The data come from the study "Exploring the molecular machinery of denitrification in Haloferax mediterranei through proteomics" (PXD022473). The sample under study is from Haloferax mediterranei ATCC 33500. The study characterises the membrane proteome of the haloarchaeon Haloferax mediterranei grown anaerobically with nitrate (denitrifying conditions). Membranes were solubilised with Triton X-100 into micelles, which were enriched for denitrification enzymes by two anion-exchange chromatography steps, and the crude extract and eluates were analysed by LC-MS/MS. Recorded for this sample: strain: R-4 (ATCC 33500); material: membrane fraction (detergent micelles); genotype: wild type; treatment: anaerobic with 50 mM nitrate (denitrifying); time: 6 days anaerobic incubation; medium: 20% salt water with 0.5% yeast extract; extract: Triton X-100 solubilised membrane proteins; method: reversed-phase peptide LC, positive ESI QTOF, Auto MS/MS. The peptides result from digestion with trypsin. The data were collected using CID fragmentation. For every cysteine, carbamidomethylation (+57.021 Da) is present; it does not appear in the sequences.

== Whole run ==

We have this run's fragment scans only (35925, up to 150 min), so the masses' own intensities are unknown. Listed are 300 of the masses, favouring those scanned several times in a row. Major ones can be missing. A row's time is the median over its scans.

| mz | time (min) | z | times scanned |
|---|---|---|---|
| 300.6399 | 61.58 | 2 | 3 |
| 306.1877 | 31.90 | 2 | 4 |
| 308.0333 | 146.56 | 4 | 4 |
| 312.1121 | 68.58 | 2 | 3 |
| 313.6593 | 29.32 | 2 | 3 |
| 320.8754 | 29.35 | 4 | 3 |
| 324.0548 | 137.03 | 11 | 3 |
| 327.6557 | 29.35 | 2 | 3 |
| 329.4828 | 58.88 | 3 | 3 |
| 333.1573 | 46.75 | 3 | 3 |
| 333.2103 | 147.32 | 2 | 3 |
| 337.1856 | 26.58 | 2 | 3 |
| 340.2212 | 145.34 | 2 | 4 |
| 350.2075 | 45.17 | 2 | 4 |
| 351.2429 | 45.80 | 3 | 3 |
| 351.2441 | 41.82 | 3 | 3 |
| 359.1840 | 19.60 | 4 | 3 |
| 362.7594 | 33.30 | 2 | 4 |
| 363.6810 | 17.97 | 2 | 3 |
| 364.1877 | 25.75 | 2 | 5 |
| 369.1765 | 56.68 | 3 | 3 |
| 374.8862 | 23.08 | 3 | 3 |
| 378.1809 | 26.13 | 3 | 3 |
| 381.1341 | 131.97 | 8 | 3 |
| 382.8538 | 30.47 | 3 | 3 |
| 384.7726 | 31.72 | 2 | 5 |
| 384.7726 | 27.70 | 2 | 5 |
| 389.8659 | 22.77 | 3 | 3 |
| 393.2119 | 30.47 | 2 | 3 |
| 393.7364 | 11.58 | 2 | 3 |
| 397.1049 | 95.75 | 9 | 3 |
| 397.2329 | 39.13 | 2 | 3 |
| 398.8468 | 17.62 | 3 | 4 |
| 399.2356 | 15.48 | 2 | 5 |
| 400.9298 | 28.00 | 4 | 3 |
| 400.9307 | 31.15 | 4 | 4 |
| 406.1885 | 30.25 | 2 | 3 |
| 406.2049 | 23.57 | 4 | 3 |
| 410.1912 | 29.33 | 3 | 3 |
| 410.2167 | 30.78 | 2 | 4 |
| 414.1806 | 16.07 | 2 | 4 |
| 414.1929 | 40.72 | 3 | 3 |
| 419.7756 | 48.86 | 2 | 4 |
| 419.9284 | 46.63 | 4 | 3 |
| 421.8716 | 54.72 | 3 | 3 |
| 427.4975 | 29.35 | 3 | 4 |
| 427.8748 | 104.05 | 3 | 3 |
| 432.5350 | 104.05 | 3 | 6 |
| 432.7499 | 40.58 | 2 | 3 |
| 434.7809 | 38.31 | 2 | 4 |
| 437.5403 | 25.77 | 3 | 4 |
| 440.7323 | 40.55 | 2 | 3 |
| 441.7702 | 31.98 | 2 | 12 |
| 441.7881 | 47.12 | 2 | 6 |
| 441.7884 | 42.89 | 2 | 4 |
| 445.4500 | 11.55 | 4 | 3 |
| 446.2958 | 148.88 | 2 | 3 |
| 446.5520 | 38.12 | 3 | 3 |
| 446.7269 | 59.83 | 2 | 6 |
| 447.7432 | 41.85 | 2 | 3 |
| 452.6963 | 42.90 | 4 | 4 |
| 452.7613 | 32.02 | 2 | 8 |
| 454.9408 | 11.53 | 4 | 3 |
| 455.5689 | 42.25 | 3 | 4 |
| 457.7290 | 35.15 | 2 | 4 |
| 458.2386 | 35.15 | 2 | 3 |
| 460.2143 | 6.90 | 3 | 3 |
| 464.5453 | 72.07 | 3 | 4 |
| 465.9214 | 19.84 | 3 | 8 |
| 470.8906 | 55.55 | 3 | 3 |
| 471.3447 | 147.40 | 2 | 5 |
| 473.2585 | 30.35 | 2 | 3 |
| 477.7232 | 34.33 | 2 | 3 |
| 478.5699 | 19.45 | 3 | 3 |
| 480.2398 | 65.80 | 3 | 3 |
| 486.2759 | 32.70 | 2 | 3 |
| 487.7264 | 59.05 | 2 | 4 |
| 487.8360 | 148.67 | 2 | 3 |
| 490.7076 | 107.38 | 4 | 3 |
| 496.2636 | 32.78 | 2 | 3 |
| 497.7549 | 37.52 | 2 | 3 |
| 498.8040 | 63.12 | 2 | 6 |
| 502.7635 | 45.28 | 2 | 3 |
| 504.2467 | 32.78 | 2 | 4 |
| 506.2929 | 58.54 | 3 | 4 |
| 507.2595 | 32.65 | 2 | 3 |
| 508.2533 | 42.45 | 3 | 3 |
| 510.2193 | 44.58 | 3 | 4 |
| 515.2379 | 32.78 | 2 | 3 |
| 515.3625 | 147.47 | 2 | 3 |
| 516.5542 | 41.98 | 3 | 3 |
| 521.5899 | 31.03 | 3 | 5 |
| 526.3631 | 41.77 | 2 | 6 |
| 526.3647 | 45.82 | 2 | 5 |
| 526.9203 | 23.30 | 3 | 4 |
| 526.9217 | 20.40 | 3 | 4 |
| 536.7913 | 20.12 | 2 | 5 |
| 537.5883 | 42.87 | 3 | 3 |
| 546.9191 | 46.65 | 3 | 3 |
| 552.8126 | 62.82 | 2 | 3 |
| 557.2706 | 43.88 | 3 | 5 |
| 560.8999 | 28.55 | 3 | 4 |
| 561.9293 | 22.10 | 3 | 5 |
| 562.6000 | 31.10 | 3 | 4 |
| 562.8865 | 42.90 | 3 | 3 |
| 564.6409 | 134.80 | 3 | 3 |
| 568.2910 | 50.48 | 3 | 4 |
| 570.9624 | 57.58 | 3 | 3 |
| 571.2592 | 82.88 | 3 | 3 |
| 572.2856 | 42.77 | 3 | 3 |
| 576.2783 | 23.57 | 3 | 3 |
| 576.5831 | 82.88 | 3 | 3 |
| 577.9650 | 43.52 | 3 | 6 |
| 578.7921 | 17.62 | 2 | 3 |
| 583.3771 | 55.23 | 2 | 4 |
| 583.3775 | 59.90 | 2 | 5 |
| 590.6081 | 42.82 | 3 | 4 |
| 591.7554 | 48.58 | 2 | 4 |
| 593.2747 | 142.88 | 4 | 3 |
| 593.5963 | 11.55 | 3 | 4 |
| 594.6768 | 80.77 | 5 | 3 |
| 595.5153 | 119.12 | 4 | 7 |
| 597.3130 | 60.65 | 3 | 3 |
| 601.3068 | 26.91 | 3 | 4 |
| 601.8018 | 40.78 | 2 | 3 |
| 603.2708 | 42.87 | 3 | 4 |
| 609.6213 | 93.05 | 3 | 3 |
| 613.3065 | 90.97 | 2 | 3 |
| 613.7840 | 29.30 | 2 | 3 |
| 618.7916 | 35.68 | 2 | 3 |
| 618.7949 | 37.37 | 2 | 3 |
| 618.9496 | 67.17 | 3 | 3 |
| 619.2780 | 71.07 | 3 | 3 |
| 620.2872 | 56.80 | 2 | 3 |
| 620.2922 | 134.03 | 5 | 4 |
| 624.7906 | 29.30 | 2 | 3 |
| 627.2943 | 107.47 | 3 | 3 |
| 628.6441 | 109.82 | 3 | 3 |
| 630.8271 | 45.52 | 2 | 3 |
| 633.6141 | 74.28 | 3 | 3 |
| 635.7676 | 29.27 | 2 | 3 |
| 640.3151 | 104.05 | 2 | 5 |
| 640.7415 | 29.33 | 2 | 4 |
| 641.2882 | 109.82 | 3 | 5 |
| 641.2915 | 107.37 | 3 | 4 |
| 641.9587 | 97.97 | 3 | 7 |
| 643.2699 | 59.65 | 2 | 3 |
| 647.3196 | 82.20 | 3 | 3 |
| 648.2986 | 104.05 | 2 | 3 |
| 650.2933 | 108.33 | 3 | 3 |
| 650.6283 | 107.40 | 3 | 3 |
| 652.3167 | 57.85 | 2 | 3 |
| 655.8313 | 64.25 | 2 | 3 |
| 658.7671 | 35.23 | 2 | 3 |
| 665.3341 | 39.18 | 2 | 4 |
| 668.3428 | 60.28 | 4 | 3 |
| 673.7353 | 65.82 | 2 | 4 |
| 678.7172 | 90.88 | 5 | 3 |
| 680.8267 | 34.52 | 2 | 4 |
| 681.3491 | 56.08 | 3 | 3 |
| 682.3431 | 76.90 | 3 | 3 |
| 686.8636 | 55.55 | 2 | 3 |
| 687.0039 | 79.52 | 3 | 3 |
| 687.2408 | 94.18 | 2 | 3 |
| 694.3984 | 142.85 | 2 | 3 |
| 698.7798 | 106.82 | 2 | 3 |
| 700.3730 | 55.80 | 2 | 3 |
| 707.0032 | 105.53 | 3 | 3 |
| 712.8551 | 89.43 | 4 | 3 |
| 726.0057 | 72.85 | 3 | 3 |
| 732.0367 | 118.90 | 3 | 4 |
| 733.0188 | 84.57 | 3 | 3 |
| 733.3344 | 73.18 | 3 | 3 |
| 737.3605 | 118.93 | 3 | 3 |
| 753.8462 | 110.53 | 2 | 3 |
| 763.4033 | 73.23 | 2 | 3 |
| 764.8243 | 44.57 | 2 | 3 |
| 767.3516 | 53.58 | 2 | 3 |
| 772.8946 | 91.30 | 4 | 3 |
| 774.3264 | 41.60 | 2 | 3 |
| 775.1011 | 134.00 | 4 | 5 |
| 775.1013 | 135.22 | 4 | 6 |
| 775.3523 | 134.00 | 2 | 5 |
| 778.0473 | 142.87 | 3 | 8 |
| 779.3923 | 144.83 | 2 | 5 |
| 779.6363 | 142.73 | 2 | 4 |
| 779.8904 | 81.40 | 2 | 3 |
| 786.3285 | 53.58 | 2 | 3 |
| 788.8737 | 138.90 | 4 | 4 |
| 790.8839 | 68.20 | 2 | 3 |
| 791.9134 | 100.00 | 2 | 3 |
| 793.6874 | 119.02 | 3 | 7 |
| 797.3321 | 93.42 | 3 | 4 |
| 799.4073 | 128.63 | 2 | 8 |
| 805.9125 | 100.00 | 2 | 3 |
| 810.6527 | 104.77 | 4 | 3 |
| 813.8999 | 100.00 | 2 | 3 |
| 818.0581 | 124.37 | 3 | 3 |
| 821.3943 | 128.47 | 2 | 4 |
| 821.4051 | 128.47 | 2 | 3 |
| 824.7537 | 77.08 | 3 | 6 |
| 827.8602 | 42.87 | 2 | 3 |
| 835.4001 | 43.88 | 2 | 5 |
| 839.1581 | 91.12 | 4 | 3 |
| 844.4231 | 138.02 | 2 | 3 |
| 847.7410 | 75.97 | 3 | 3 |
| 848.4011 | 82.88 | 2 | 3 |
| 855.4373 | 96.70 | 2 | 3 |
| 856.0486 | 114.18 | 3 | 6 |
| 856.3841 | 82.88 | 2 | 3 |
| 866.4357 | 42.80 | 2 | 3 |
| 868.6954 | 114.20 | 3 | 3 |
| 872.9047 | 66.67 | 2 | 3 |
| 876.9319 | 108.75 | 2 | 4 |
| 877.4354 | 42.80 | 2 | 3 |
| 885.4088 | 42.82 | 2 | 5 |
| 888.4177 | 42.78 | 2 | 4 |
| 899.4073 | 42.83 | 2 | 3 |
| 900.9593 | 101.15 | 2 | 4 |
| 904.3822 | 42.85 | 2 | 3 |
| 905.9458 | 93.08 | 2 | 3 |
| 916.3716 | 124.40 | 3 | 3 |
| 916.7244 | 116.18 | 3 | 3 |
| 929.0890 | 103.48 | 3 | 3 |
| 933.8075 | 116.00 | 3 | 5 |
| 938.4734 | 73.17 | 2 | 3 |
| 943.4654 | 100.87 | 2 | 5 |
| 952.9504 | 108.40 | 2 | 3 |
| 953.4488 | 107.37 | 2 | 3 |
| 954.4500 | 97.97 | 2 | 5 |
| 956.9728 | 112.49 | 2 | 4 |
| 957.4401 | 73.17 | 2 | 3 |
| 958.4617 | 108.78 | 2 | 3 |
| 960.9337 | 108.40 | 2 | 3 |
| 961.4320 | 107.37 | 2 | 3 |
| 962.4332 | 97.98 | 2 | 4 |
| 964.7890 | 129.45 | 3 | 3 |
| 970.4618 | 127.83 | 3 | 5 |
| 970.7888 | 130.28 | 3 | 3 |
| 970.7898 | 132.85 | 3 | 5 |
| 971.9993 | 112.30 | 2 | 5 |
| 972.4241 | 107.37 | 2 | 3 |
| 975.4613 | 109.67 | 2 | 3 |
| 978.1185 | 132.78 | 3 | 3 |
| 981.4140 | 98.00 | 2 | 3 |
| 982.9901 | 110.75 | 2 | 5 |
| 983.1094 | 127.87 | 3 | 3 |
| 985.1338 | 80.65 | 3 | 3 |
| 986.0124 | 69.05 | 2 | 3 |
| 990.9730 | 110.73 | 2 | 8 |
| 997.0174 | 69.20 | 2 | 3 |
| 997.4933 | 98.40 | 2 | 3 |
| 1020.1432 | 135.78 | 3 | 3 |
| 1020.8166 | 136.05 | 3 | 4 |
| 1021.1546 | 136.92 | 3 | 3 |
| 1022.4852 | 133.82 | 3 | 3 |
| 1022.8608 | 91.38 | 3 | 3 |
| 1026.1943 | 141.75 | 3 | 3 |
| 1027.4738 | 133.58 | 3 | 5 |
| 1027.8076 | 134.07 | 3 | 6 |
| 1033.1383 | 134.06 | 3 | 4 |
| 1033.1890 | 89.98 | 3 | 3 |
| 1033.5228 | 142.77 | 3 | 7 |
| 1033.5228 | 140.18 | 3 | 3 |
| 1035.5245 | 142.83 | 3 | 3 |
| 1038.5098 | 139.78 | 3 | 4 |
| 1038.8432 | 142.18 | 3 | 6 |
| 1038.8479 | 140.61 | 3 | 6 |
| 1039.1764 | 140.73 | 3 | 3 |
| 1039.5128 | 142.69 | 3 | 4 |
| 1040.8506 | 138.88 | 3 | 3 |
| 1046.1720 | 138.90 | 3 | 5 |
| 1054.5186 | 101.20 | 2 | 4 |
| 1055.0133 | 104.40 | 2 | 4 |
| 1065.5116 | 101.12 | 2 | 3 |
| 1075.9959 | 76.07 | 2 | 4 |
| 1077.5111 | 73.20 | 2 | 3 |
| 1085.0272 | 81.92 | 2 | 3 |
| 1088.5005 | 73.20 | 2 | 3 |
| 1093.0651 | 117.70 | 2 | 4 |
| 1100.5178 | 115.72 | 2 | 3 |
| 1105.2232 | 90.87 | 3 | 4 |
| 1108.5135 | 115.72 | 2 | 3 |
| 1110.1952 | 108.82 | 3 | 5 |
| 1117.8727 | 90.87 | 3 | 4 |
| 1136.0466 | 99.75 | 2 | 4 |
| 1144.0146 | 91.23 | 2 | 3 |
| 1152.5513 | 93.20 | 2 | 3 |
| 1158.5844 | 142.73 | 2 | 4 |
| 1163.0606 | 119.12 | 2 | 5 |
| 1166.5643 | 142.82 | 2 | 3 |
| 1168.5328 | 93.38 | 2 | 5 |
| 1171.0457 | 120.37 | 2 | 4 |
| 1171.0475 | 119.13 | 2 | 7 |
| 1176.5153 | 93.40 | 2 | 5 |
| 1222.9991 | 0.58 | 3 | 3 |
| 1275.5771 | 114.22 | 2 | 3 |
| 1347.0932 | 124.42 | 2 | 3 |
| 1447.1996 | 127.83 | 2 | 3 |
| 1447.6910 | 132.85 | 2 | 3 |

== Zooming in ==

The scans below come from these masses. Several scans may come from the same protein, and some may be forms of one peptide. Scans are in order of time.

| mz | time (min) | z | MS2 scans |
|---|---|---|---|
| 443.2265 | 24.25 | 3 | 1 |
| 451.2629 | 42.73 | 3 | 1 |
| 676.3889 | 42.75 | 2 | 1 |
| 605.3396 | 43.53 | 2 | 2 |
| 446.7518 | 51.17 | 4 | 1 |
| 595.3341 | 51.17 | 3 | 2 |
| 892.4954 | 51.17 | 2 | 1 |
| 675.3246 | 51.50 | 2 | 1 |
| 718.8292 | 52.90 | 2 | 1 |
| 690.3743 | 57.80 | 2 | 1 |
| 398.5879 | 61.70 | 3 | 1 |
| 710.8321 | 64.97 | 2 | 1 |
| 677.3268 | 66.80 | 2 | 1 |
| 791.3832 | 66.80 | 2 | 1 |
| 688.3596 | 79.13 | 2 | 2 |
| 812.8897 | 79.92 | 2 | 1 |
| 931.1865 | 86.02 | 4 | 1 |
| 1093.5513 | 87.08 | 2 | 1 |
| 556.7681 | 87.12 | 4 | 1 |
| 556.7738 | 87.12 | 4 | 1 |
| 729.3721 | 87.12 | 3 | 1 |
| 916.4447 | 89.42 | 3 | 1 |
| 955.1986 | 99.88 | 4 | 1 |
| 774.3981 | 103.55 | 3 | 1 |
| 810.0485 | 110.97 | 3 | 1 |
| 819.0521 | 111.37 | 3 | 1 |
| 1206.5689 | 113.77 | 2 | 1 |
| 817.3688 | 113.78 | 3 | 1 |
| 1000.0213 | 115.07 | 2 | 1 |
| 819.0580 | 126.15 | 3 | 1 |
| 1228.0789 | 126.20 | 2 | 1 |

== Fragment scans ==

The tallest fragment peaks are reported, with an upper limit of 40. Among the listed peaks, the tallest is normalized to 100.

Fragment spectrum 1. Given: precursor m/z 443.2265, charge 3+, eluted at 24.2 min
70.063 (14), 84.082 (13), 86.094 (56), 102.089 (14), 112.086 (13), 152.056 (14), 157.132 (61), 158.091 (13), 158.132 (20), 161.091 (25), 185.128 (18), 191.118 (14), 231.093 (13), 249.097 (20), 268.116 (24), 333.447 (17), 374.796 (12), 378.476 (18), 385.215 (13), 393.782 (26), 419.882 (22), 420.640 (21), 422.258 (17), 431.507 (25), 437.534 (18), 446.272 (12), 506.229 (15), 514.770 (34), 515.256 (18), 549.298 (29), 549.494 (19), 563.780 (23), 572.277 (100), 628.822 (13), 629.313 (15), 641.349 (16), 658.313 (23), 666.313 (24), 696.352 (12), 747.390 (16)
Peaks accounted for: 747.390 y7, 572.277 y11²⁺, 628.822 y12²⁺, 185.128 b2, 158.091 y1-NH3, 157.132 a2, 86.094 imm L/I, 112.086 imm R-NH3
Top candidate: ALDGSHEGATLTR
Probability: 90%
Other candidates: none in contention
Source protein: DUF3179 domain-containing protein (C439_02117, M0J5M0)

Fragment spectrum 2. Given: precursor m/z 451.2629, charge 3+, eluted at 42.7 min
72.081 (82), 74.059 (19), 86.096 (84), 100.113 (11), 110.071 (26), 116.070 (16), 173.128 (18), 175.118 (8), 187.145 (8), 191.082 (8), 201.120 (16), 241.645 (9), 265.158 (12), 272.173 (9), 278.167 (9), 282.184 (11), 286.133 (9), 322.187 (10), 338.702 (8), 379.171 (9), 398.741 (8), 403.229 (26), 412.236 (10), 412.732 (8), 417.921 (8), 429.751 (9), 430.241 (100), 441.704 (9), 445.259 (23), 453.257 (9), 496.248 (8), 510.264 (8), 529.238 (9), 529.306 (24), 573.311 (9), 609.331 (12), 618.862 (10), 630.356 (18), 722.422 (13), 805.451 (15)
Peaks accounted for: 116.070 y1, 272.173 y2, 430.241 y4, 529.306 y5, 265.158 y5²⁺, 630.356 y6, 201.120 b2, 510.264 b5, 609.331 b6, 722.422 b7, 412.236 b8²⁺, 618.862 b12²⁺, 805.451 b8-H2O, 403.229 b8-H2O²⁺, 173.128 a2, 445.259 precursor-H2O³⁺, 72.081 imm V, 74.059 imm T, 86.096 imm L/I, 110.071 imm H
Top candidate: LSHTAVLTVGTRP
Probability: 99%
Other candidates: none in contention
Source protein: Acetyl transferase (hat-1, I3R862)

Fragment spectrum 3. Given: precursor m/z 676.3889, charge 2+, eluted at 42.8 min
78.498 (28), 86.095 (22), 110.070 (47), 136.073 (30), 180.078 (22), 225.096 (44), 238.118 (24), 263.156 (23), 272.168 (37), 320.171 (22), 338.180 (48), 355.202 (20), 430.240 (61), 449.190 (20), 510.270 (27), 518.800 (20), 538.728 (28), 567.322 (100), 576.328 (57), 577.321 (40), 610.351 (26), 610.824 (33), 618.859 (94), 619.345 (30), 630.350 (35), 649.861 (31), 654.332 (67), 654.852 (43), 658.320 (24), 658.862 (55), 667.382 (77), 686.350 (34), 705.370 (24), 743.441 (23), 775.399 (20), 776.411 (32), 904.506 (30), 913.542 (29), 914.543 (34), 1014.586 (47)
The same neutral mass as scan 2, at another charge and at about the same time. The peaks in common include scan 2's b5, b12²⁺, y2, y4 and y6.
Peaks accounted for: 272.168 y2, 430.240 y4, 630.350 y6, 743.441 y7, 913.542 y9, 1014.586 y10, 576.328 y11²⁺, 338.180 b3, 510.270 b5, 618.859 b12²⁺, 355.202 y3-H2O, 567.322 y11-H2O²⁺, 320.171 b3-H2O, 610.351 b12-NH3²⁺, 667.382 precursor-H2O²⁺, 225.096 int. SH, 86.095 imm L/I, 110.070 imm H
Top candidate: LSHTAVLTVGTRP
Probability: 99%
Other candidates: none in contention
Source protein: Acetyl transferase (hat-1, I3R862)

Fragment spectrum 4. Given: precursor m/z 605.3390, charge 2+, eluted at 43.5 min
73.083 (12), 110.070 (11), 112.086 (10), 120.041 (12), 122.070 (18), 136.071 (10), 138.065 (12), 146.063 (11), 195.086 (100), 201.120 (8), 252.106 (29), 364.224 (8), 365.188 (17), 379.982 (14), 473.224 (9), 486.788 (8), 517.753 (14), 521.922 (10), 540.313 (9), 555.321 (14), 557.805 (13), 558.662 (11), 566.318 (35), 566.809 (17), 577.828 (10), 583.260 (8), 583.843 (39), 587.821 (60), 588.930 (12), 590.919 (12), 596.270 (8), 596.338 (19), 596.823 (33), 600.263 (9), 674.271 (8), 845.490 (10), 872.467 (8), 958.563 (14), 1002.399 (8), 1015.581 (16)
Peaks accounted for: 845.490 y7, 958.563 y8, 1015.581 y9, 195.086 b2, 252.106 b3, 365.188 b4, 596.338 precursor-H2O²⁺, 596.823 precursor-NH3²⁺, 110.070 imm H, 112.086 imm R-NH3
Top candidate: GHGIGSK[+43.0058]LLER
Probability: 30%
Other candidates: none in contention
Source protein: Acetyl transferase (hat-1, I3R862), if the peptide is right

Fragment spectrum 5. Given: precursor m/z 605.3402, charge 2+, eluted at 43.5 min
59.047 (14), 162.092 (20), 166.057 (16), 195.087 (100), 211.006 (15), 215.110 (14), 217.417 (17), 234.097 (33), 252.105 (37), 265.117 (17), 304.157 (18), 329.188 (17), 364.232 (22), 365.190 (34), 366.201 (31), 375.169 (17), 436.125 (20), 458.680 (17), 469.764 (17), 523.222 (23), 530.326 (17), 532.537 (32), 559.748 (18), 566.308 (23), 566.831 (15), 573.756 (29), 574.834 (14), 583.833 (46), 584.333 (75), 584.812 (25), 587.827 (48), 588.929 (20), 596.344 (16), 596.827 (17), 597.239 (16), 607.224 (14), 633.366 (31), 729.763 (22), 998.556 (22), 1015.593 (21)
Peaks accounted for: 304.157 y2, 530.326 y4, 1015.593 y9, 195.087 b2, 252.105 b3, 365.190 b4, 998.556 y9-NH3, 234.097 b3-H2O, 596.344 precursor-H2O²⁺, 596.827 precursor-NH3²⁺
Top candidate: GHGIGSK[+43.0058]LLER
Probability: 85%
Other candidates: none in contention
Source protein: Acetyl transferase (hat-1, I3R862)

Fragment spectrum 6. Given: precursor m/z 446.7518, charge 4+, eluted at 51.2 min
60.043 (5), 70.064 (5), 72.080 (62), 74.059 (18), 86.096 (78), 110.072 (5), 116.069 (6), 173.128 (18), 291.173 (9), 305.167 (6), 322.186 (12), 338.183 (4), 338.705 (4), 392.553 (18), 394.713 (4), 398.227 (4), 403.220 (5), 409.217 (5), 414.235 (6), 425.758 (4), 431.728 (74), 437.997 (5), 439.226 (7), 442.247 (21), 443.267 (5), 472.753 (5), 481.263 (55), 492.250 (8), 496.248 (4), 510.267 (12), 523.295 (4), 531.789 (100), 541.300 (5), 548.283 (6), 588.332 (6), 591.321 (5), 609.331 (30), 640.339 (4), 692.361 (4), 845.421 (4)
Relative to scan 2, the neutral mass is about 432.21 Da heavier. Recurring here: that scan's b5 and b6. Moved by the same mass, divided by the ion's charge: that scan's y1 to 548.283 (y4 here), y5²⁺ to 481.263 (y8²⁺ here).
Peaks accounted for: 322.186 y2, 548.283 y4, 403.220 y6²⁺, 431.728 y7²⁺, 481.263 y8²⁺, 531.789 y9²⁺, 588.332 y10²⁺, 392.553 y10³⁺, 338.183 b3, 439.226 b4, 510.267 b5, 609.331 b6, 305.167 b6²⁺, 394.713 y6-NH3²⁺, 845.421 y7-NH3, 472.753 y8-NH3²⁺, 492.250 b5-H2O, 591.321 b6-H2O, 173.128 a2, 442.247 precursor-H2O⁴⁺, 409.217 int. HTAV, 60.043 imm S, 70.064 imm P, 72.080 imm V, 74.059 imm T, 86.096 imm L/I, 110.072 imm H
Top candidate: LSHTAVLTVGTRPEFR
Probability: 99%
Other candidates: none in contention
Source protein: Acetyl transferase (hat-1, I3R862)

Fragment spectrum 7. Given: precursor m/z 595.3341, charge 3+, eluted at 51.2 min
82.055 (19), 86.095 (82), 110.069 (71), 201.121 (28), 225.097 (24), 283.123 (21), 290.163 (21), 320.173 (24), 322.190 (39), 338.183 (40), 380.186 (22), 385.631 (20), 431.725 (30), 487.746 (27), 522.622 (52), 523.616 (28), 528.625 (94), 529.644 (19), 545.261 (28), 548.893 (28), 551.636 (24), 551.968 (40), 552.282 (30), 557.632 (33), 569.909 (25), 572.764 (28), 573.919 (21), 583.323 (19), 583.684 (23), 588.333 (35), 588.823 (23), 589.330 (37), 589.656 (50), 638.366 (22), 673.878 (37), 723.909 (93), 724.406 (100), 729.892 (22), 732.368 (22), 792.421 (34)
Same neutral mass as scan 6, at another charge and at about the same time. Recurring here: that scan's b3, y2, y7²⁺ and y10²⁺.
Peaks accounted for: 322.190 y2, 431.725 y7²⁺, 588.333 y10²⁺, 723.909 y13²⁺, 792.421 y14²⁺, 528.625 y14³⁺, 201.121 b2, 338.183 b3, 320.173 b3-H2O, 589.330 precursor-H2O³⁺, 589.656 precursor-NH3³⁺, 86.095 imm L/I, 110.069 imm H, 724.406 y13²⁺+i
Top candidate: LSHTAVLTVGTRPEFR
Probability: 90%
Other candidates: none in contention
Source protein: Acetyl transferase (hat-1, I3R862)

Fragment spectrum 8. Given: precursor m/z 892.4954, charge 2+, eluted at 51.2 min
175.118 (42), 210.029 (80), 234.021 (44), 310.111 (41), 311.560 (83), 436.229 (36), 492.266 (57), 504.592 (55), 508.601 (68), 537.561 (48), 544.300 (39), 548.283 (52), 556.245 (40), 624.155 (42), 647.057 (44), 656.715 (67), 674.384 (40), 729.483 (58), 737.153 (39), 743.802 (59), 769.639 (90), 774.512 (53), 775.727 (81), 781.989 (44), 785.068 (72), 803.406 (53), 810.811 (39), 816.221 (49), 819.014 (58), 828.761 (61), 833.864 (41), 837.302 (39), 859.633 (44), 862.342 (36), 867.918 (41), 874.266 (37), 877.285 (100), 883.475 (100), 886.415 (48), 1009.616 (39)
Peaks accounted for: 175.118 y1, 548.283 y4, 492.266 b5-H2O, 883.475 precursor-H2O²⁺
Top candidate: LSHTAVLTVGTRPEFR
Probability: 60%
Other candidates: none in contention
Source protein: Acetyl transferase (hat-1, I3R862), if the peptide is right

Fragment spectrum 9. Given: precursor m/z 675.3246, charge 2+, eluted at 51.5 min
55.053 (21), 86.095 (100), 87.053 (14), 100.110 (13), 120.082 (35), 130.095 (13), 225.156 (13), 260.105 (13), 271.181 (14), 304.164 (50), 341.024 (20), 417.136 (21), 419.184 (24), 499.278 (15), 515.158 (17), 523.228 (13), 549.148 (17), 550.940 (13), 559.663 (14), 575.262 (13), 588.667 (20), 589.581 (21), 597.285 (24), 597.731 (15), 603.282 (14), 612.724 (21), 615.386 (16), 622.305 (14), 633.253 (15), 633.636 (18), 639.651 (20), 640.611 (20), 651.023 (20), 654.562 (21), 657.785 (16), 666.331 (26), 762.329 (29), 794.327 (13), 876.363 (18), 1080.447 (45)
Peaks accounted for: 304.164 y2, 419.184 y3, 762.329 y6, 876.363 y7, 1080.447 y9, 597.285 y10²⁺, 86.095 imm L/I, 120.082 imm F
Top candidate: VGIGFNDEVDER
Probability: 99%
Other candidates: none in contention
Source protein: DUF3179 domain-containing protein (C439_02117, M0J5M0)

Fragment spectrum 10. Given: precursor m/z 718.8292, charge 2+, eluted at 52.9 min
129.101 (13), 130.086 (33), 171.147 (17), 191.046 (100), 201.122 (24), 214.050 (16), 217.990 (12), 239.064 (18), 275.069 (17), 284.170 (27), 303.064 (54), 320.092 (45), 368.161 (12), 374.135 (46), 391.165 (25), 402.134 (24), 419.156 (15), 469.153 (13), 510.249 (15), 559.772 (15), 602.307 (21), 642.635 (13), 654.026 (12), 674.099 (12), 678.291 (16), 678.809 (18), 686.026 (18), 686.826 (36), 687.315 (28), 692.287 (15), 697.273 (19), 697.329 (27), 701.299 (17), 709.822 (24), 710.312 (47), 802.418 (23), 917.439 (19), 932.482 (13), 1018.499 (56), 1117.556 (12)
Peaks accounted for: 284.170 y2, 602.307 y5, 802.418 y7, 917.439 y8, 1018.499 y9, 1117.556 y10, 191.046 b1, 320.092 b2, 419.156 b3, 129.101 y1-H2O, 130.086 y1-NH3, 391.165 a3, 686.826 precursor-CH4SO²⁺, 709.822 precursor-H2O²⁺, 710.312 precursor-NH3²⁺, 201.122 int. VT
Top candidate: [+43.0058]-M[+15.9949]EVTDSLNFGHK
Probability: 90%
Other candidates: none in contention
Source protein: Acetyl transferase (hat-1, I3R862)

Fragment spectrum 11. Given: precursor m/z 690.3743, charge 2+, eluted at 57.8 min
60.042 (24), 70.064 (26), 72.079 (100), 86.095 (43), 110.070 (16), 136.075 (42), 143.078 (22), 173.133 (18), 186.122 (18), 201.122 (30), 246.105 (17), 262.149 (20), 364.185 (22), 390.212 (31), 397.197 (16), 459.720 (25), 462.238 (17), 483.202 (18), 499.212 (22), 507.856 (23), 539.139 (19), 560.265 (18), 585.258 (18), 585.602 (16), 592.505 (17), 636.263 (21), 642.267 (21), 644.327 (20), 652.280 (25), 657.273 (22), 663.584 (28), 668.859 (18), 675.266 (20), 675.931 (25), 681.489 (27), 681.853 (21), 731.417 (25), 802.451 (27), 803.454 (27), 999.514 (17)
Peaks accounted for: 262.149 y2, 390.212 y4, 731.417 y7, 802.451 y8, 201.122 b2, 364.185 b3, 999.514 y10-NH3, 560.265 b5-H2O, 681.853 precursor-NH3²⁺, 72.079 imm V, 86.095 imm L/I, 136.075 imm Y, 803.454 y8+i
Top candidate: SLYDVAK[+43.0058]VAGASR
Probability: 90%
Other candidates: none in contention
Source protein: ABC transporter permease protein (malFG-5, I3R825)

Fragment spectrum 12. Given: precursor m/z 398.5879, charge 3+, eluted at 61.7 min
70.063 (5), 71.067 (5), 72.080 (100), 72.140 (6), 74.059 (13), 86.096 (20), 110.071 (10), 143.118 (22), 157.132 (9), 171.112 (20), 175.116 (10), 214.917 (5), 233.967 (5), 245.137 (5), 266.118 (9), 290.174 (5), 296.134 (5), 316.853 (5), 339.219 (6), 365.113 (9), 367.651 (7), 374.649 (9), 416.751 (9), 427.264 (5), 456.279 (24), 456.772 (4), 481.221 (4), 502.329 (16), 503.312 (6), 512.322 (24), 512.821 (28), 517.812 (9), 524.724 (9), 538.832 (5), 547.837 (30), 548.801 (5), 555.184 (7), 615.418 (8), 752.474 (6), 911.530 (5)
Peaks accounted for: 175.116 y1, 502.329 y4, 615.418 y5, 752.474 y6, 427.264 y7²⁺, 512.322 y9²⁺, 547.837 y10²⁺, 171.112 b2, 503.312 y9-H2O²⁺, 538.832 y10-H2O²⁺, 143.118 a2, 296.134 int. GTH, 72.080 imm V, 74.059 imm T, 86.096 imm L/I, 110.071 imm H, 512.821 y9²⁺+i
Top candidate: VALGTHLTILR
Probability: 90%
Other candidates: none in contention
Source protein: Acetyl transferase (hat-1, I3R862)

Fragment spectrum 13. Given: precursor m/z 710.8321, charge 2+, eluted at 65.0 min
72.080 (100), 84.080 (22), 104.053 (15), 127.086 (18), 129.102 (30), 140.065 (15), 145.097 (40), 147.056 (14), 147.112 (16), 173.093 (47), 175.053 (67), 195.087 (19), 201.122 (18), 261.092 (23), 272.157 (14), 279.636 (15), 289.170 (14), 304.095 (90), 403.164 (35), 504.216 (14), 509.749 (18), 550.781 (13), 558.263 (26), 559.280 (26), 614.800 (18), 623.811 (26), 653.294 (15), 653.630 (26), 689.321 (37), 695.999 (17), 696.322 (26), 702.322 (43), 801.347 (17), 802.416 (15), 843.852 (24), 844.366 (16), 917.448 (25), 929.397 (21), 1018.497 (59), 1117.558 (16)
Compared with scan 10, this peptide measures about 15.99 Da lighter. Recurring here: that scan's y7, y8, y9 and y10. Shifted by that mass: that scan's b1 to 175.053, b2 to 304.095, b3 to 403.164.
Peaks accounted for: 147.112 y1, 802.416 y7, 917.448 y8, 1018.497 y9, 509.749 y9²⁺, 1117.558 y10, 559.280 y10²⁺, 623.811 y11²⁺, 175.053 b1, 304.095 b2, 403.164 b3, 504.216 b4, 129.102 y1-H2O, 550.781 y10-NH3²⁺, 614.800 y11-H2O²⁺, 801.347 b7-H2O, 147.056 a1, 702.322 precursor-NH3²⁺, 195.087 int. GH, 201.122 int. VT, 72.080 imm V, 84.080 imm K-NH3, 104.053 imm M
Top candidate: [+43.0058]-MEVTDSLNFGHK
Probability: 90%
Other candidates: none in contention
Source protein: Acetyl transferase (hat-1, I3R862)

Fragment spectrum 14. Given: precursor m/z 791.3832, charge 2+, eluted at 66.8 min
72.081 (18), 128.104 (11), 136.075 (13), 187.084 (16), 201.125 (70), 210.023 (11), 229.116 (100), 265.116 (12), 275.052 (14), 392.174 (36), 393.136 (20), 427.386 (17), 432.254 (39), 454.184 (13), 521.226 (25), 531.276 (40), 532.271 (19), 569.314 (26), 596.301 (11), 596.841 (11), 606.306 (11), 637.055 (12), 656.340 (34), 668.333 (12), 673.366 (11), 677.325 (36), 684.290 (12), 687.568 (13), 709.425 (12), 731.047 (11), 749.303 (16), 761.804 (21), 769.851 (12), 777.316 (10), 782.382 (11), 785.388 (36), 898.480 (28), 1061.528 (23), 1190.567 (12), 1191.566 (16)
Peaks accounted for: 432.254 y4, 569.314 y5, 656.340 y6, 785.388 y7, 898.480 y8, 1061.528 y9, 531.276 y9²⁺, 1190.567 y10, 677.325 y11²⁺, 229.116 b2, 521.226 b4, 684.290 b5, 668.333 y11-H2O²⁺, 201.125 a2, 782.382 precursor-H2O²⁺, 72.081 imm V, 136.075 imm Y, 1191.566 y10+i
Top candidate: DIYEYIESHGTVR
Probability: 99%
Other candidates: none in contention
Source protein: Acetyl transferase (hat-1, I3R862)

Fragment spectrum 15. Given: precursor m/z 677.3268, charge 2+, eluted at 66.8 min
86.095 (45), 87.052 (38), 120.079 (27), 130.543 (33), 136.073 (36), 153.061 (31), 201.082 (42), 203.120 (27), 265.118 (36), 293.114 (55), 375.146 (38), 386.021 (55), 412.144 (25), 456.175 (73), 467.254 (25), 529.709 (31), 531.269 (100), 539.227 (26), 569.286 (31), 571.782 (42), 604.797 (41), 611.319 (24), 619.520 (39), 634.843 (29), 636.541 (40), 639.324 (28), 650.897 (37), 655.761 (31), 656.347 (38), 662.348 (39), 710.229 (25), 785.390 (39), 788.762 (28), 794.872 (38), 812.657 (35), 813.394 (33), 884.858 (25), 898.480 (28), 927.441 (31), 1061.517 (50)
Compared with scan 14, this peptide measures about 228.11 Da lighter. Recurring here: that scan's y6, y7, y8 and y9²⁺. Moved by the same mass: scan 14's b4 to 293.114 (b2 here), b5 to 456.175 (b3 here).
Peaks accounted for: 656.347 y6, 785.390 y7, 898.480 y8, 531.269 y9²⁺, 293.114 b2, 456.175 b3, 639.324 y6-NH3, 265.118 a2, 86.095 imm L/I, 136.073 imm Y
Top candidate: YEYIESHGTVR
Probability: 75%
Other candidates: none in contention
Source protein: Acetyl transferase (hat-1, I3R862), if the peptide is right

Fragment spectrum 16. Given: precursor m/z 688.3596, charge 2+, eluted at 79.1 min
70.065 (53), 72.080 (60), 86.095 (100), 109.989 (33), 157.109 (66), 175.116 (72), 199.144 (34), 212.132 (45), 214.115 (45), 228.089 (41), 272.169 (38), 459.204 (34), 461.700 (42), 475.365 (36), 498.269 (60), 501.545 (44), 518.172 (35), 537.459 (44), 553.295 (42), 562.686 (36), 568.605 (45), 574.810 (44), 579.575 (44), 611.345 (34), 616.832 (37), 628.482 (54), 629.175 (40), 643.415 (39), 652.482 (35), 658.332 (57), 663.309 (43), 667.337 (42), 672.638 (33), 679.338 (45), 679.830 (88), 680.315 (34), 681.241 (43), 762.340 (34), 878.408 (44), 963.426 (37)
Peaks accounted for: none
Top candidate: unknown

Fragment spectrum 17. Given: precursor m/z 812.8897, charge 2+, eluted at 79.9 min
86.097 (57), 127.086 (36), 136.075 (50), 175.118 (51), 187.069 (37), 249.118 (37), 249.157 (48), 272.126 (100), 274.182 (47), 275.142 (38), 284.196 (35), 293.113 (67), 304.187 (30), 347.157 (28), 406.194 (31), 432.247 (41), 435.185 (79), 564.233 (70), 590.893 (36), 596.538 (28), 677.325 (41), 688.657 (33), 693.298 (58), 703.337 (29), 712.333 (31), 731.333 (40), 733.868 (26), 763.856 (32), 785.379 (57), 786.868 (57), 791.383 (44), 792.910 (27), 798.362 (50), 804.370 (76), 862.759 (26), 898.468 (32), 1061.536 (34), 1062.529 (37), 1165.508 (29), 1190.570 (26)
Against scan 14, the neutral mass is about 43.01 Da heavier. Shared peaks include scan 14's y4, y7, y8, y9, y10 and y11²⁺. Moved by the same mass: that scan's b2 to 272.126, b4 to 564.233.
Peaks accounted for: 175.118 y1, 274.182 y2, 432.247 y4, 785.379 y7, 898.468 y8, 1061.536 y9, 1190.570 y10, 677.325 y11²⁺, 733.868 y12²⁺, 272.126 b2, 435.185 b3, 564.233 b4, 804.370 precursor-NH3²⁺, 293.113 int. YE, 406.194 int. IYE, 86.097 imm L/I, 136.075 imm Y
Top candidate: [+43.0058]-DIYEYIESHGTVR
Probability: 85%
Other candidates: none in contention
Source protein: Acetyl transferase (hat-1, I3R862)

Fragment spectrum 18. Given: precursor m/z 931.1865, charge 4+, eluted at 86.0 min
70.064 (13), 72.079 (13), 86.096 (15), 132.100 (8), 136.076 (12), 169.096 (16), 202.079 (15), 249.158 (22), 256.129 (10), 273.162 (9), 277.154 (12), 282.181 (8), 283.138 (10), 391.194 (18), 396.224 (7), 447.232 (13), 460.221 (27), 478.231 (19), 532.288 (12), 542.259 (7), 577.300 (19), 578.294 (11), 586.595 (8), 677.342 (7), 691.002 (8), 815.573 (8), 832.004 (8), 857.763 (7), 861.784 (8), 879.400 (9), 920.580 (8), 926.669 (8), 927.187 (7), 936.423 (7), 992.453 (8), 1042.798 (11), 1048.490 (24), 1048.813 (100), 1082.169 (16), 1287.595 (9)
Peaks accounted for: 447.232 y3, 283.138 y6³⁺, 936.423 y15²⁺, 1287.595 y21²⁺, 1048.813 y27³⁺, 277.154 b2, 391.194 b3, 478.231 b4, 577.300 b5, 1048.490 y17-H2O²⁺, 460.221 b4-H2O, 249.158 a2, 926.669 precursor-NH3⁴⁺, 169.096 int. PA, 70.064 imm P, 72.079 imm V, 86.096 imm L/I, 136.076 imm Y
Top candidate: LYNSVPATN[+0.9840]EGAIEFLEDHGWETEAVREDHYK picked at isotope +1
Probability: 65%
Other candidates: LYNSVPATNEGAIEFLEDHGWETEAVREDHYK picked at isotope +2, 25%
Either deamidation, or the instrument picked a heavier isotope.
Source protein: Acetyl transferase (hat-1, I3R862)

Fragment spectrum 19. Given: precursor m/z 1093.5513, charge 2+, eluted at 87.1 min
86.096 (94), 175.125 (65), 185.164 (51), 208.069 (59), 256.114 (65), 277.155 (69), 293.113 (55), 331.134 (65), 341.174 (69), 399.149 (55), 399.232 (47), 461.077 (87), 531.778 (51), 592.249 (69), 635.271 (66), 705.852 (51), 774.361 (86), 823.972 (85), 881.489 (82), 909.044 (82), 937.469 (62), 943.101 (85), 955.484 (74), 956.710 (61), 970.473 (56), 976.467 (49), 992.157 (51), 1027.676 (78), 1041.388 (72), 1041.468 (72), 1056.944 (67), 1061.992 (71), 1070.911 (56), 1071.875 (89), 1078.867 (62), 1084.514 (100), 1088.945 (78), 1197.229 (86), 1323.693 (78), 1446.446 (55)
Peaks accounted for: 881.489 y7, 1323.693 y11, 955.484 y17²⁺, 277.155 b2, 774.361 b7-H2O, 86.096 imm L/I
Top candidate: YIEGETVADVLDHEEVVLR
Probability: 60%
Other candidates: none in contention
Source protein: Acetyl transferase (hat-1, I3R862), if the peptide is right

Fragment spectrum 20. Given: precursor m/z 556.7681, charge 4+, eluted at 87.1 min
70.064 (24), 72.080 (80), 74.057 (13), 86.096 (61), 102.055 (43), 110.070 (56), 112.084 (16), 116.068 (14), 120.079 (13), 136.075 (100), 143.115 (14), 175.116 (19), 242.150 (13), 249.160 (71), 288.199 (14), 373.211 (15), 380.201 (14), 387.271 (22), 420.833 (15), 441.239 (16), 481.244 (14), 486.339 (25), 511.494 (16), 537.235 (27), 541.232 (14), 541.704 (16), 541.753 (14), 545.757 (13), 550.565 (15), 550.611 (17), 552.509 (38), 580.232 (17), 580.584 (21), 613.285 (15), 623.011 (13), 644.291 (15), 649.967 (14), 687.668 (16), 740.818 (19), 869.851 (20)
Peaks accounted for: 175.116 y1, 288.199 y2, 387.271 y3, 486.339 y4, 441.239 y7²⁺, 649.967 y17³⁺, 687.668 y18³⁺, 740.818 b13²⁺, 869.851 b15²⁺, 249.160 a2, 552.509 precursor-NH3⁴⁺, 72.080 imm V, 86.096 imm L/I, 102.055 imm E, 110.070 imm H, 136.075 imm Y
Top candidate: YIEGETVADVLDHEEVVLR with a calcium ion in place of two protons (+37.947 Da); the site is not settled
Probability: 40%
Other candidates: none in contention
Source protein: Acetyl transferase (hat-1, I3R862), if the peptide is right

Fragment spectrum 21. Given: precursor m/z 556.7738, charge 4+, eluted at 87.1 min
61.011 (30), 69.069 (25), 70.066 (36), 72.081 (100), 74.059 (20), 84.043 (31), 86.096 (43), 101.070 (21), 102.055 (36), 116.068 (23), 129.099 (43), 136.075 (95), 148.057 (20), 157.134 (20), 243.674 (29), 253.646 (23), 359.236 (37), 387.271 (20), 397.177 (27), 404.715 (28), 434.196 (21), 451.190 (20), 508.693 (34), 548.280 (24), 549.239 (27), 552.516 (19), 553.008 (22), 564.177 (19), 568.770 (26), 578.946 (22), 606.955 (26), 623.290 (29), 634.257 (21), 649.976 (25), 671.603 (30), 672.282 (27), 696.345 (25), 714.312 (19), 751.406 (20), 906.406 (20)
Peaks accounted for: none
Top candidate: not identified

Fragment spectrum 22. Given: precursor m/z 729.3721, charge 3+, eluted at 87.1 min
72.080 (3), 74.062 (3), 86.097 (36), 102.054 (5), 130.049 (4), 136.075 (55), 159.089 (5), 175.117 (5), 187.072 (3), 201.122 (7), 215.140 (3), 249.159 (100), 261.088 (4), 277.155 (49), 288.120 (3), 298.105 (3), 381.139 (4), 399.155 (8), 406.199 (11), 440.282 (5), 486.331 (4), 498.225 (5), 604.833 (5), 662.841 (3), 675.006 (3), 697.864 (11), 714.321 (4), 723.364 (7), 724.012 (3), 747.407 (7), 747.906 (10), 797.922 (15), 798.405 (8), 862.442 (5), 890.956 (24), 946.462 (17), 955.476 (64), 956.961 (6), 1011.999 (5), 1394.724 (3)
Peaks accounted for: 175.117 y1, 604.833 y10²⁺, 1394.724 y12, 697.864 y12²⁺, 747.407 y13²⁺, 797.922 y14²⁺, 862.442 y15²⁺, 890.956 y16²⁺, 955.476 y17²⁺, 277.155 b2, 406.199 b3, 946.462 y17-H2O²⁺, 249.159 a2, 723.364 precursor-H2O³⁺, 187.072 int. EG, 201.122 int. TV, 288.120 int. GET, 72.080 imm V, 86.097 imm L/I, 102.054 imm E, 136.075 imm Y, 747.906 y13²⁺+i
Top candidate: YIEGETVADVLDHEEVVLR
Probability: 99%
Other candidates: none in contention
Source protein: Acetyl transferase (hat-1, I3R862)

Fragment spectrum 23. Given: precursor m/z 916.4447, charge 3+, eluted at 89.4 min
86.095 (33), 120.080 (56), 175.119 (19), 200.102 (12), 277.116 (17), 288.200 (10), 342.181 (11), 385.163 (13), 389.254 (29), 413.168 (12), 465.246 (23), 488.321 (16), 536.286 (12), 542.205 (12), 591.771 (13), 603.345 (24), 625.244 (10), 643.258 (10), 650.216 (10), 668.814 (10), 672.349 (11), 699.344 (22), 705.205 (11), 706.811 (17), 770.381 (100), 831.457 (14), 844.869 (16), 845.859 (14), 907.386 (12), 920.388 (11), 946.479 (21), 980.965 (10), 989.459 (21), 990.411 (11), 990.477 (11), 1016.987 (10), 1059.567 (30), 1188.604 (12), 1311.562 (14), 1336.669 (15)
Peaks accounted for: 175.119 y1, 288.200 y2, 389.254 y3, 488.321 y4, 603.345 y5, 831.457 y7, 946.479 y8, 1059.567 y9, 1188.604 y10, 989.459 y17²⁺, 465.246 b4, 536.286 b5, 699.344 b6, 770.381 b7, 591.771 b11²⁺, 1311.562 b12, 706.811 b13²⁺, 844.869 b15²⁺, 980.965 y17-NH3²⁺, 277.116 int. FE, 413.168 int. PGEE, 542.205 int. PGEEE, 643.258 int. PGEEET, 86.095 imm L/I, 120.080 imm F
Top candidate: HVEVAYAPGEEETFELDDLDVTIR
Probability: 99%
Other candidates: none in contention
Source protein: Acetyl transferase (hat-1, I3R862)

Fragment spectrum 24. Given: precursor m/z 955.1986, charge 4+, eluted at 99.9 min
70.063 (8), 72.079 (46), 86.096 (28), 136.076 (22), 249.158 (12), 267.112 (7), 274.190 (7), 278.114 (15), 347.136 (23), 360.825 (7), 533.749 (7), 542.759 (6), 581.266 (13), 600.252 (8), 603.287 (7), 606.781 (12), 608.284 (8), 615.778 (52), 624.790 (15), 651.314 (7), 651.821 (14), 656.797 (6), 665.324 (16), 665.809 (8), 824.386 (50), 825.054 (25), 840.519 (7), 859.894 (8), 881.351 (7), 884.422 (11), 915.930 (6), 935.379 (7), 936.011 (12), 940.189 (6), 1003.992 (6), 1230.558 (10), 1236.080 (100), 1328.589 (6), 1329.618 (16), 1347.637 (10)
Peaks accounted for: 274.190 y2, 542.759 y9²⁺, 1328.589 y11, 915.930 y15²⁺, 1236.080 y22²⁺, 824.386 y22³⁺, 267.112 b2, 600.252 b5, 884.422 b7, 581.266 b9²⁺, 624.790 b10²⁺, 1347.637 b11, 533.749 y9-H2O²⁺, 1230.558 b10-H2O, 615.778 b10-H2O²⁺, 1329.618 b11-H2O, 665.324 b11-H2O²⁺, 665.809 b11-NH3²⁺, 278.114 int. YN, 70.063 imm P, 72.079 imm V, 86.096 imm L/I, 136.076 imm Y
Top candidate: EHGFEK[+43.0058]LYNSVPATNEGAIEFLEDHGWETEAVR
Probability: 35%
Other candidates: none in contention
Source protein: Acetyl transferase (hat-1, I3R862), if the peptide is right

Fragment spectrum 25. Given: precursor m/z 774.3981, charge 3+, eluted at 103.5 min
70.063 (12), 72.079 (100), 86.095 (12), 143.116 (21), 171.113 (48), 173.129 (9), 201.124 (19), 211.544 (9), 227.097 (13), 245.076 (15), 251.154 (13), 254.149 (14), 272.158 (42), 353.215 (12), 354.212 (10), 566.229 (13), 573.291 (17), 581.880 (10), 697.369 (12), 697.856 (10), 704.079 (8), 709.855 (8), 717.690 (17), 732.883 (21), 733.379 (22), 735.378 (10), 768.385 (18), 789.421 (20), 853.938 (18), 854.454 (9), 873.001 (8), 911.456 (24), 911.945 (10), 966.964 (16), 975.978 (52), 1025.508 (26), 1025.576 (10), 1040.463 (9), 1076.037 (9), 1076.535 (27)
Peaks accounted for: 573.291 y5, 697.369 y12²⁺, 732.883 y13²⁺, 789.421 y14²⁺, 853.938 y15²⁺, 911.456 y16²⁺, 975.978 y17²⁺, 1025.508 y18²⁺, 1076.037 y19²⁺, 717.690 y19³⁺, 171.113 b2, 272.158 b3, 966.964 y17-H2O²⁺, 254.149 b3-H2O, 353.215 b4-H2O, 143.116 a2, 768.385 precursor-H2O³⁺, 173.129 int. TV-CO, 201.124 int. TV, 245.076 int. ED, 70.063 imm P, 72.079 imm V, 86.095 imm L/I, 733.379 y13²⁺+i
Top candidate: VATVEDELAGWVHLDLPEAEK
Probability: 90%
Other candidates: none in contention
Source protein: Acetyl transferase (hat-1, I3R862)

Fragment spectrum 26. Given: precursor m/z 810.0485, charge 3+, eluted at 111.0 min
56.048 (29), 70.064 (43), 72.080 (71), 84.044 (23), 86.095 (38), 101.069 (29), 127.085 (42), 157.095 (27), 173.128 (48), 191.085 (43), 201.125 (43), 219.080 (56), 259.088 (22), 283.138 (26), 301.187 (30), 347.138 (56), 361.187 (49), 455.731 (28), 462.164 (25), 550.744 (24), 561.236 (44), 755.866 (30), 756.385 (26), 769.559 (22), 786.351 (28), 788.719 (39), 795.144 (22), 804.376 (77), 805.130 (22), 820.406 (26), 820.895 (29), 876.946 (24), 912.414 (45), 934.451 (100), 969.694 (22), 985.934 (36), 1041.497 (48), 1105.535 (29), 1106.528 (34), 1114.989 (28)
Peaks accounted for: 361.187 y3, 912.414 y8, 755.866 y14²⁺, 820.406 y15²⁺, 876.946 y16²⁺, 934.451 y17²⁺, 1041.497 y19²⁺, 1105.535 y20²⁺, 219.080 b2, 347.138 b3, 462.164 b4, 561.236 b5, 283.138 b3-CH4SO, 191.085 a2, 788.719 precursor-CH4SO³⁺, 804.376 precursor-NH3³⁺, 173.128 int. SL-CO, 201.125 int. SL, 72.080 imm V, 84.044 imm E-H2O, 86.095 imm L/I, 101.069 imm Q
Top candidate: M[+15.9949]AQDVDLESLVDAIHEVADEGR
Probability: 90%
Other candidates: none in contention
Source protein: Acetyl transferase (hat-1, I3R862)

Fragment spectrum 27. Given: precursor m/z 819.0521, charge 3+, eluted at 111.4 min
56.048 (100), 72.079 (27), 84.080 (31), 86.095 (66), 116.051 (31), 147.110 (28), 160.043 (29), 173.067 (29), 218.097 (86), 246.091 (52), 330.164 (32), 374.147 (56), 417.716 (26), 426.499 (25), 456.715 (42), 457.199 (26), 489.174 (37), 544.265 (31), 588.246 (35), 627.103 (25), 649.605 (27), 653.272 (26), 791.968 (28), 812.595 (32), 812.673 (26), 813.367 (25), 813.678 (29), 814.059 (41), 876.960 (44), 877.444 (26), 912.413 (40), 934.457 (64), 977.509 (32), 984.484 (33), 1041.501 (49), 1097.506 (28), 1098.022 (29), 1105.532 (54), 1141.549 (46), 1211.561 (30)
Peaks accounted for: 912.413 y8, 456.715 y8²⁺, 1211.561 y11, 934.457 y17²⁺, 1041.501 y19²⁺, 1105.532 y20²⁺, 246.091 b2, 374.147 b3, 489.174 b4, 588.246 b5, 218.097 a2, 813.367 precursor-NH3³⁺, 330.164 int. LES, 72.079 imm V, 86.095 imm L/I
Top candidate: [+43.0058]-MAQDVDLESLVDAIHEVADEGR
Probability: 40%
Other candidates: none in contention
Source protein: Acetyl transferase (hat-1, I3R862), if the peptide is right

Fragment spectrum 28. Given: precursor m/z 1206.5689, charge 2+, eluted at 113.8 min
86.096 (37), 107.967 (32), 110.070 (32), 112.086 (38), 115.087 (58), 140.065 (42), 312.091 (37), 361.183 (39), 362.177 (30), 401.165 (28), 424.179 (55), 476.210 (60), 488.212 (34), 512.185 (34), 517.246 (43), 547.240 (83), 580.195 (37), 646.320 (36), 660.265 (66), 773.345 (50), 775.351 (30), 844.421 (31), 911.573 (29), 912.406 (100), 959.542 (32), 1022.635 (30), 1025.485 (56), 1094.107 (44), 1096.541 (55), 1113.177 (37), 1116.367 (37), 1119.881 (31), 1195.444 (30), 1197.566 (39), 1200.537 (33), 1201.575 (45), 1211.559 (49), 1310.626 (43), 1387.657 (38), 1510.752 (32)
Peaks accounted for: 361.183 y3, 476.210 y4, 547.240 y5, 646.320 y6, 775.351 y7, 912.406 y8, 1025.485 y9, 1096.541 y10, 1211.559 y11, 1310.626 y12, 1510.752 y14, 660.265 b6, 773.345 b7, 1201.575 b11, 1387.657 b13, 1197.566 precursor-H2O²⁺, 86.096 imm L/I, 110.070 imm H, 112.086 imm R-NH3
Top candidate: MAQDVDLESLVDAIHEVADEGR
Probability: 99%
Other candidates: none in contention
Source protein: Acetyl transferase (hat-1, I3R862)

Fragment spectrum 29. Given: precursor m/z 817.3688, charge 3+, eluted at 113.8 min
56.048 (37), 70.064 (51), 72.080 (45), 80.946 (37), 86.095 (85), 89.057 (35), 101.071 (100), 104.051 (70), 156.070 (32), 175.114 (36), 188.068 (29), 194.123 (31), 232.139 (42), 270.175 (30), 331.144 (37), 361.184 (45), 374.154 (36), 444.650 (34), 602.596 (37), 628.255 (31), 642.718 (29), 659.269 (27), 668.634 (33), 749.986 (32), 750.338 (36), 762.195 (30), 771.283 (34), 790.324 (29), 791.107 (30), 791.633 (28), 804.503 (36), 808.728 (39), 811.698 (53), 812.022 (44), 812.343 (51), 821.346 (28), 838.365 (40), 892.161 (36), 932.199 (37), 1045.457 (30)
Peaks accounted for: none
Top candidate: none found

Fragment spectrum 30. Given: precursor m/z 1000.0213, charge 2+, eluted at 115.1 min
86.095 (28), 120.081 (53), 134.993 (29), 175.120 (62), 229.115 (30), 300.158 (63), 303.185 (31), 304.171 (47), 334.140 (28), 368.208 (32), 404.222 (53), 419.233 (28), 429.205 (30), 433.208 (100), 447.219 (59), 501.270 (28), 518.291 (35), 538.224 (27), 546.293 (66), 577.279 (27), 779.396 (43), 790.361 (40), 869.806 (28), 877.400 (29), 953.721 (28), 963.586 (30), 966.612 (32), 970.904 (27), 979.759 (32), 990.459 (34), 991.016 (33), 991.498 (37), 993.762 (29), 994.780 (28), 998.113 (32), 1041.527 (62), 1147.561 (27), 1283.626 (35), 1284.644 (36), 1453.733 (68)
Peaks accounted for: 175.120 y1, 404.222 y4, 779.396 y7, 1041.527 y9, 1283.626 y11, 1453.733 y13, 300.158 b3, 447.219 b4, 546.293 b5, 429.205 b4-H2O, 518.291 a5, 991.016 precursor-H2O²⁺, 991.498 precursor-NH3²⁺, 229.115 int. DL, 334.140 int. GEF, 433.208 int. GEFV, 86.095 imm L/I, 120.081 imm F
Top candidate: LGEFVGLQNYVDLFTGAR
Probability: 90%
Other candidates: none in contention
Source protein: ABC transporter permease protein (malFG-5, I3R825)

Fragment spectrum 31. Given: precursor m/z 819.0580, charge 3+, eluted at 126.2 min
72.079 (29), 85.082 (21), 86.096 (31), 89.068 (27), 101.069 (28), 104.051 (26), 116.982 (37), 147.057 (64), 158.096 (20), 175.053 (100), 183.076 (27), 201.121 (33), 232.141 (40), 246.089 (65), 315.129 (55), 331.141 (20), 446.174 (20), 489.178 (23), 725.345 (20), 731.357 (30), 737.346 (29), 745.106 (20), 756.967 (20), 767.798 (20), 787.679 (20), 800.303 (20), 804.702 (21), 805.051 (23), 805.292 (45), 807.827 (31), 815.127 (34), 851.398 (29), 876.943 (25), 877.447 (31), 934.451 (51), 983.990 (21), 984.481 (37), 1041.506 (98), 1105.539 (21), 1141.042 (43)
Peaks accounted for: 232.141 y2, 876.943 y16²⁺, 934.451 y17²⁺, 983.990 y18²⁺, 1041.506 y19²⁺, 1105.539 y20²⁺, 1141.042 y21²⁺, 175.053 b1, 246.089 b2, 489.178 b4, 147.057 a1, 315.129 int. AQD, 72.079 imm V, 86.096 imm L/I, 104.051 imm M, 877.447 y16²⁺+i
Top candidate: [+43.0058]-MAQDVDLESLVDAIHEVADEGR
Probability: 40%
Other candidates: none in contention
Source protein: Acetyl transferase (hat-1, I3R862), if the peptide is right

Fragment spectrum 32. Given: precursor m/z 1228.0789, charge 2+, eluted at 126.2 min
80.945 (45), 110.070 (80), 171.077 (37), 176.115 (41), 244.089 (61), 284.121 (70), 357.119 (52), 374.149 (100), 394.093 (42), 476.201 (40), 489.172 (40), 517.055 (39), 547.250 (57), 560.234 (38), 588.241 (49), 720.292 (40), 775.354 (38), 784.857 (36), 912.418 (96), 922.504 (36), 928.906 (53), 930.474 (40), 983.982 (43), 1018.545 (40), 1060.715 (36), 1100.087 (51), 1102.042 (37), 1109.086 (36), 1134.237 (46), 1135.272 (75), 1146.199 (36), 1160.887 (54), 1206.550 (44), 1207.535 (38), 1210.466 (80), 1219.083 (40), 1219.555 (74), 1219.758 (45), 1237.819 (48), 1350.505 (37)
Peaks accounted for: 476.201 y4, 547.250 y5, 775.354 y7, 912.418 y8, 983.982 y18²⁺, 374.149 b3, 489.172 b4, 588.241 b5, 357.119 b3-NH3, 1219.083 precursor-H2O²⁺, 1219.555 precursor-NH3²⁺, 110.070 imm H
Top candidate: [+43.0058]-MAQDVDLESLVDAIHEVADEGR
Probability: 40%
Other candidates: none in contention
Source protein: Acetyl transferase (hat-1, I3R862), if the peptide is right

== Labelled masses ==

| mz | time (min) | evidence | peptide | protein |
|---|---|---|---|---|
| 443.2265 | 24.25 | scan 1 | ALDGSHEGATLTR | DUF3179 domain-containing protein (M0J5M0) |
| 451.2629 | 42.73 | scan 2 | LSHTAVLTVGTRP | hat-1 |
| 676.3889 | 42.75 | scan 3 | LSHTAVLTVGTRP | hat-1 |
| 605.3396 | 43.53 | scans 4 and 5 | GHGIGSK[+43.0058]LLER | hat-1 |
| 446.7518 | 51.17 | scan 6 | LSHTAVLTVGTRPEFR | hat-1 |
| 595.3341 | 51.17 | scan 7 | LSHTAVLTVGTRPEFR | hat-1 |
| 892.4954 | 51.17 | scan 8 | LSHTAVLTVGTRPEFR (uncertain) | hat-1, if the peptide is right |
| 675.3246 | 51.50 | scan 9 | VGIGFNDEVDER | DUF3179 domain-containing protein (M0J5M0) |
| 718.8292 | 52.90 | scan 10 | [+43.0058]-M[+15.9949]EVTDSLNFGHK | hat-1 |
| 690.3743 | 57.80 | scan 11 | SLYDVAK[+43.0058]VAGASR | malFG-5 |
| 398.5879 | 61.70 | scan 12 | VALGTHLTILR | hat-1 |
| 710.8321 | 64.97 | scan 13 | [+43.0058]-MEVTDSLNFGHK | hat-1 |
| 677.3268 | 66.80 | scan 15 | YEYIESHGTVR (uncertain) | hat-1, if the peptide is right |
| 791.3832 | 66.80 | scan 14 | DIYEYIESHGTVR | hat-1 |
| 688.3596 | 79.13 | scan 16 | unknown | - |
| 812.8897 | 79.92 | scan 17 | [+43.0058]-DIYEYIESHGTVR | hat-1 |
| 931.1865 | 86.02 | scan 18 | LYNSVPATN[+0.9840]EGAIEFLEDHGWETEAVREDHYK picked at isotope +1 (uncertain) | hat-1 |
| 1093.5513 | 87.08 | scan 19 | YIEGETVADVLDHEEVVLR (uncertain) | hat-1, if the peptide is right |
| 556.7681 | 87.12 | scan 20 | YIEGETVADVLDHEEVVLR with a calcium ion in place of two protons (+37.947 Da); the site is not settled (only a guess) | hat-1, if the peptide is right |
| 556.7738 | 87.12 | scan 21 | unknown | - |
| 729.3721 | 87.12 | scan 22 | YIEGETVADVLDHEEVVLR | hat-1 |
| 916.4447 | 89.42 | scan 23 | HVEVAYAPGEEETFELDDLDVTIR | hat-1 |
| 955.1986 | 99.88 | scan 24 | EHGFEK[+43.0058]LYNSVPATNEGAIEFLEDHGWETEAVR (only a guess) | hat-1, if the peptide is right |
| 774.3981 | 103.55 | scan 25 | VATVEDELAGWVHLDLPEAEK | hat-1 |
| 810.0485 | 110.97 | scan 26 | M[+15.9949]AQDVDLESLVDAIHEVADEGR | hat-1 |
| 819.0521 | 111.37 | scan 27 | [+43.0058]-MAQDVDLESLVDAIHEVADEGR (only a guess) | hat-1, if the peptide is right |
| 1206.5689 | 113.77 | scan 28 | MAQDVDLESLVDAIHEVADEGR | hat-1 |
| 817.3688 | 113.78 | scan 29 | unknown | - |
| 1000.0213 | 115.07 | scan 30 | LGEFVGLQNYVDLFTGAR | malFG-5 |
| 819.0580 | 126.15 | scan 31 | [+43.0058]-MAQDVDLESLVDAIHEVADEGR (only a guess) | hat-1, if the peptide is right |
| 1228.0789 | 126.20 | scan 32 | [+43.0058]-MAQDVDLESLVDAIHEVADEGR (only a guess) | hat-1, if the peptide is right |

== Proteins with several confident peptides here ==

- Scans 1 and 9: 2 peptides of DUF3179 domain-containing protein (C439_02117, M0J5M0). These scans cover residues 267-278 and 362-374 of its 398 residues.
- Scans 2, 3, 5, 6, 7, 10, 12, 13, 14, 17, 18, 22, 23, 25, 26 and 28: 11 peptides of Acetyl transferase (hat-1, I3R862). These scans cover residues 1-12, 16-28, 41-51, 62-126, 137-184 and 197-228 of its 244 residues. Scans 4, 8, 15, 19, 20, 24, 27, 31 and 32 may belong here too.
- Scans 11 and 30: 2 peptides of ABC transporter permease protein (malFG-5, I3R825). These scans cover residues 74-91 and 240-252 of its 341 residues.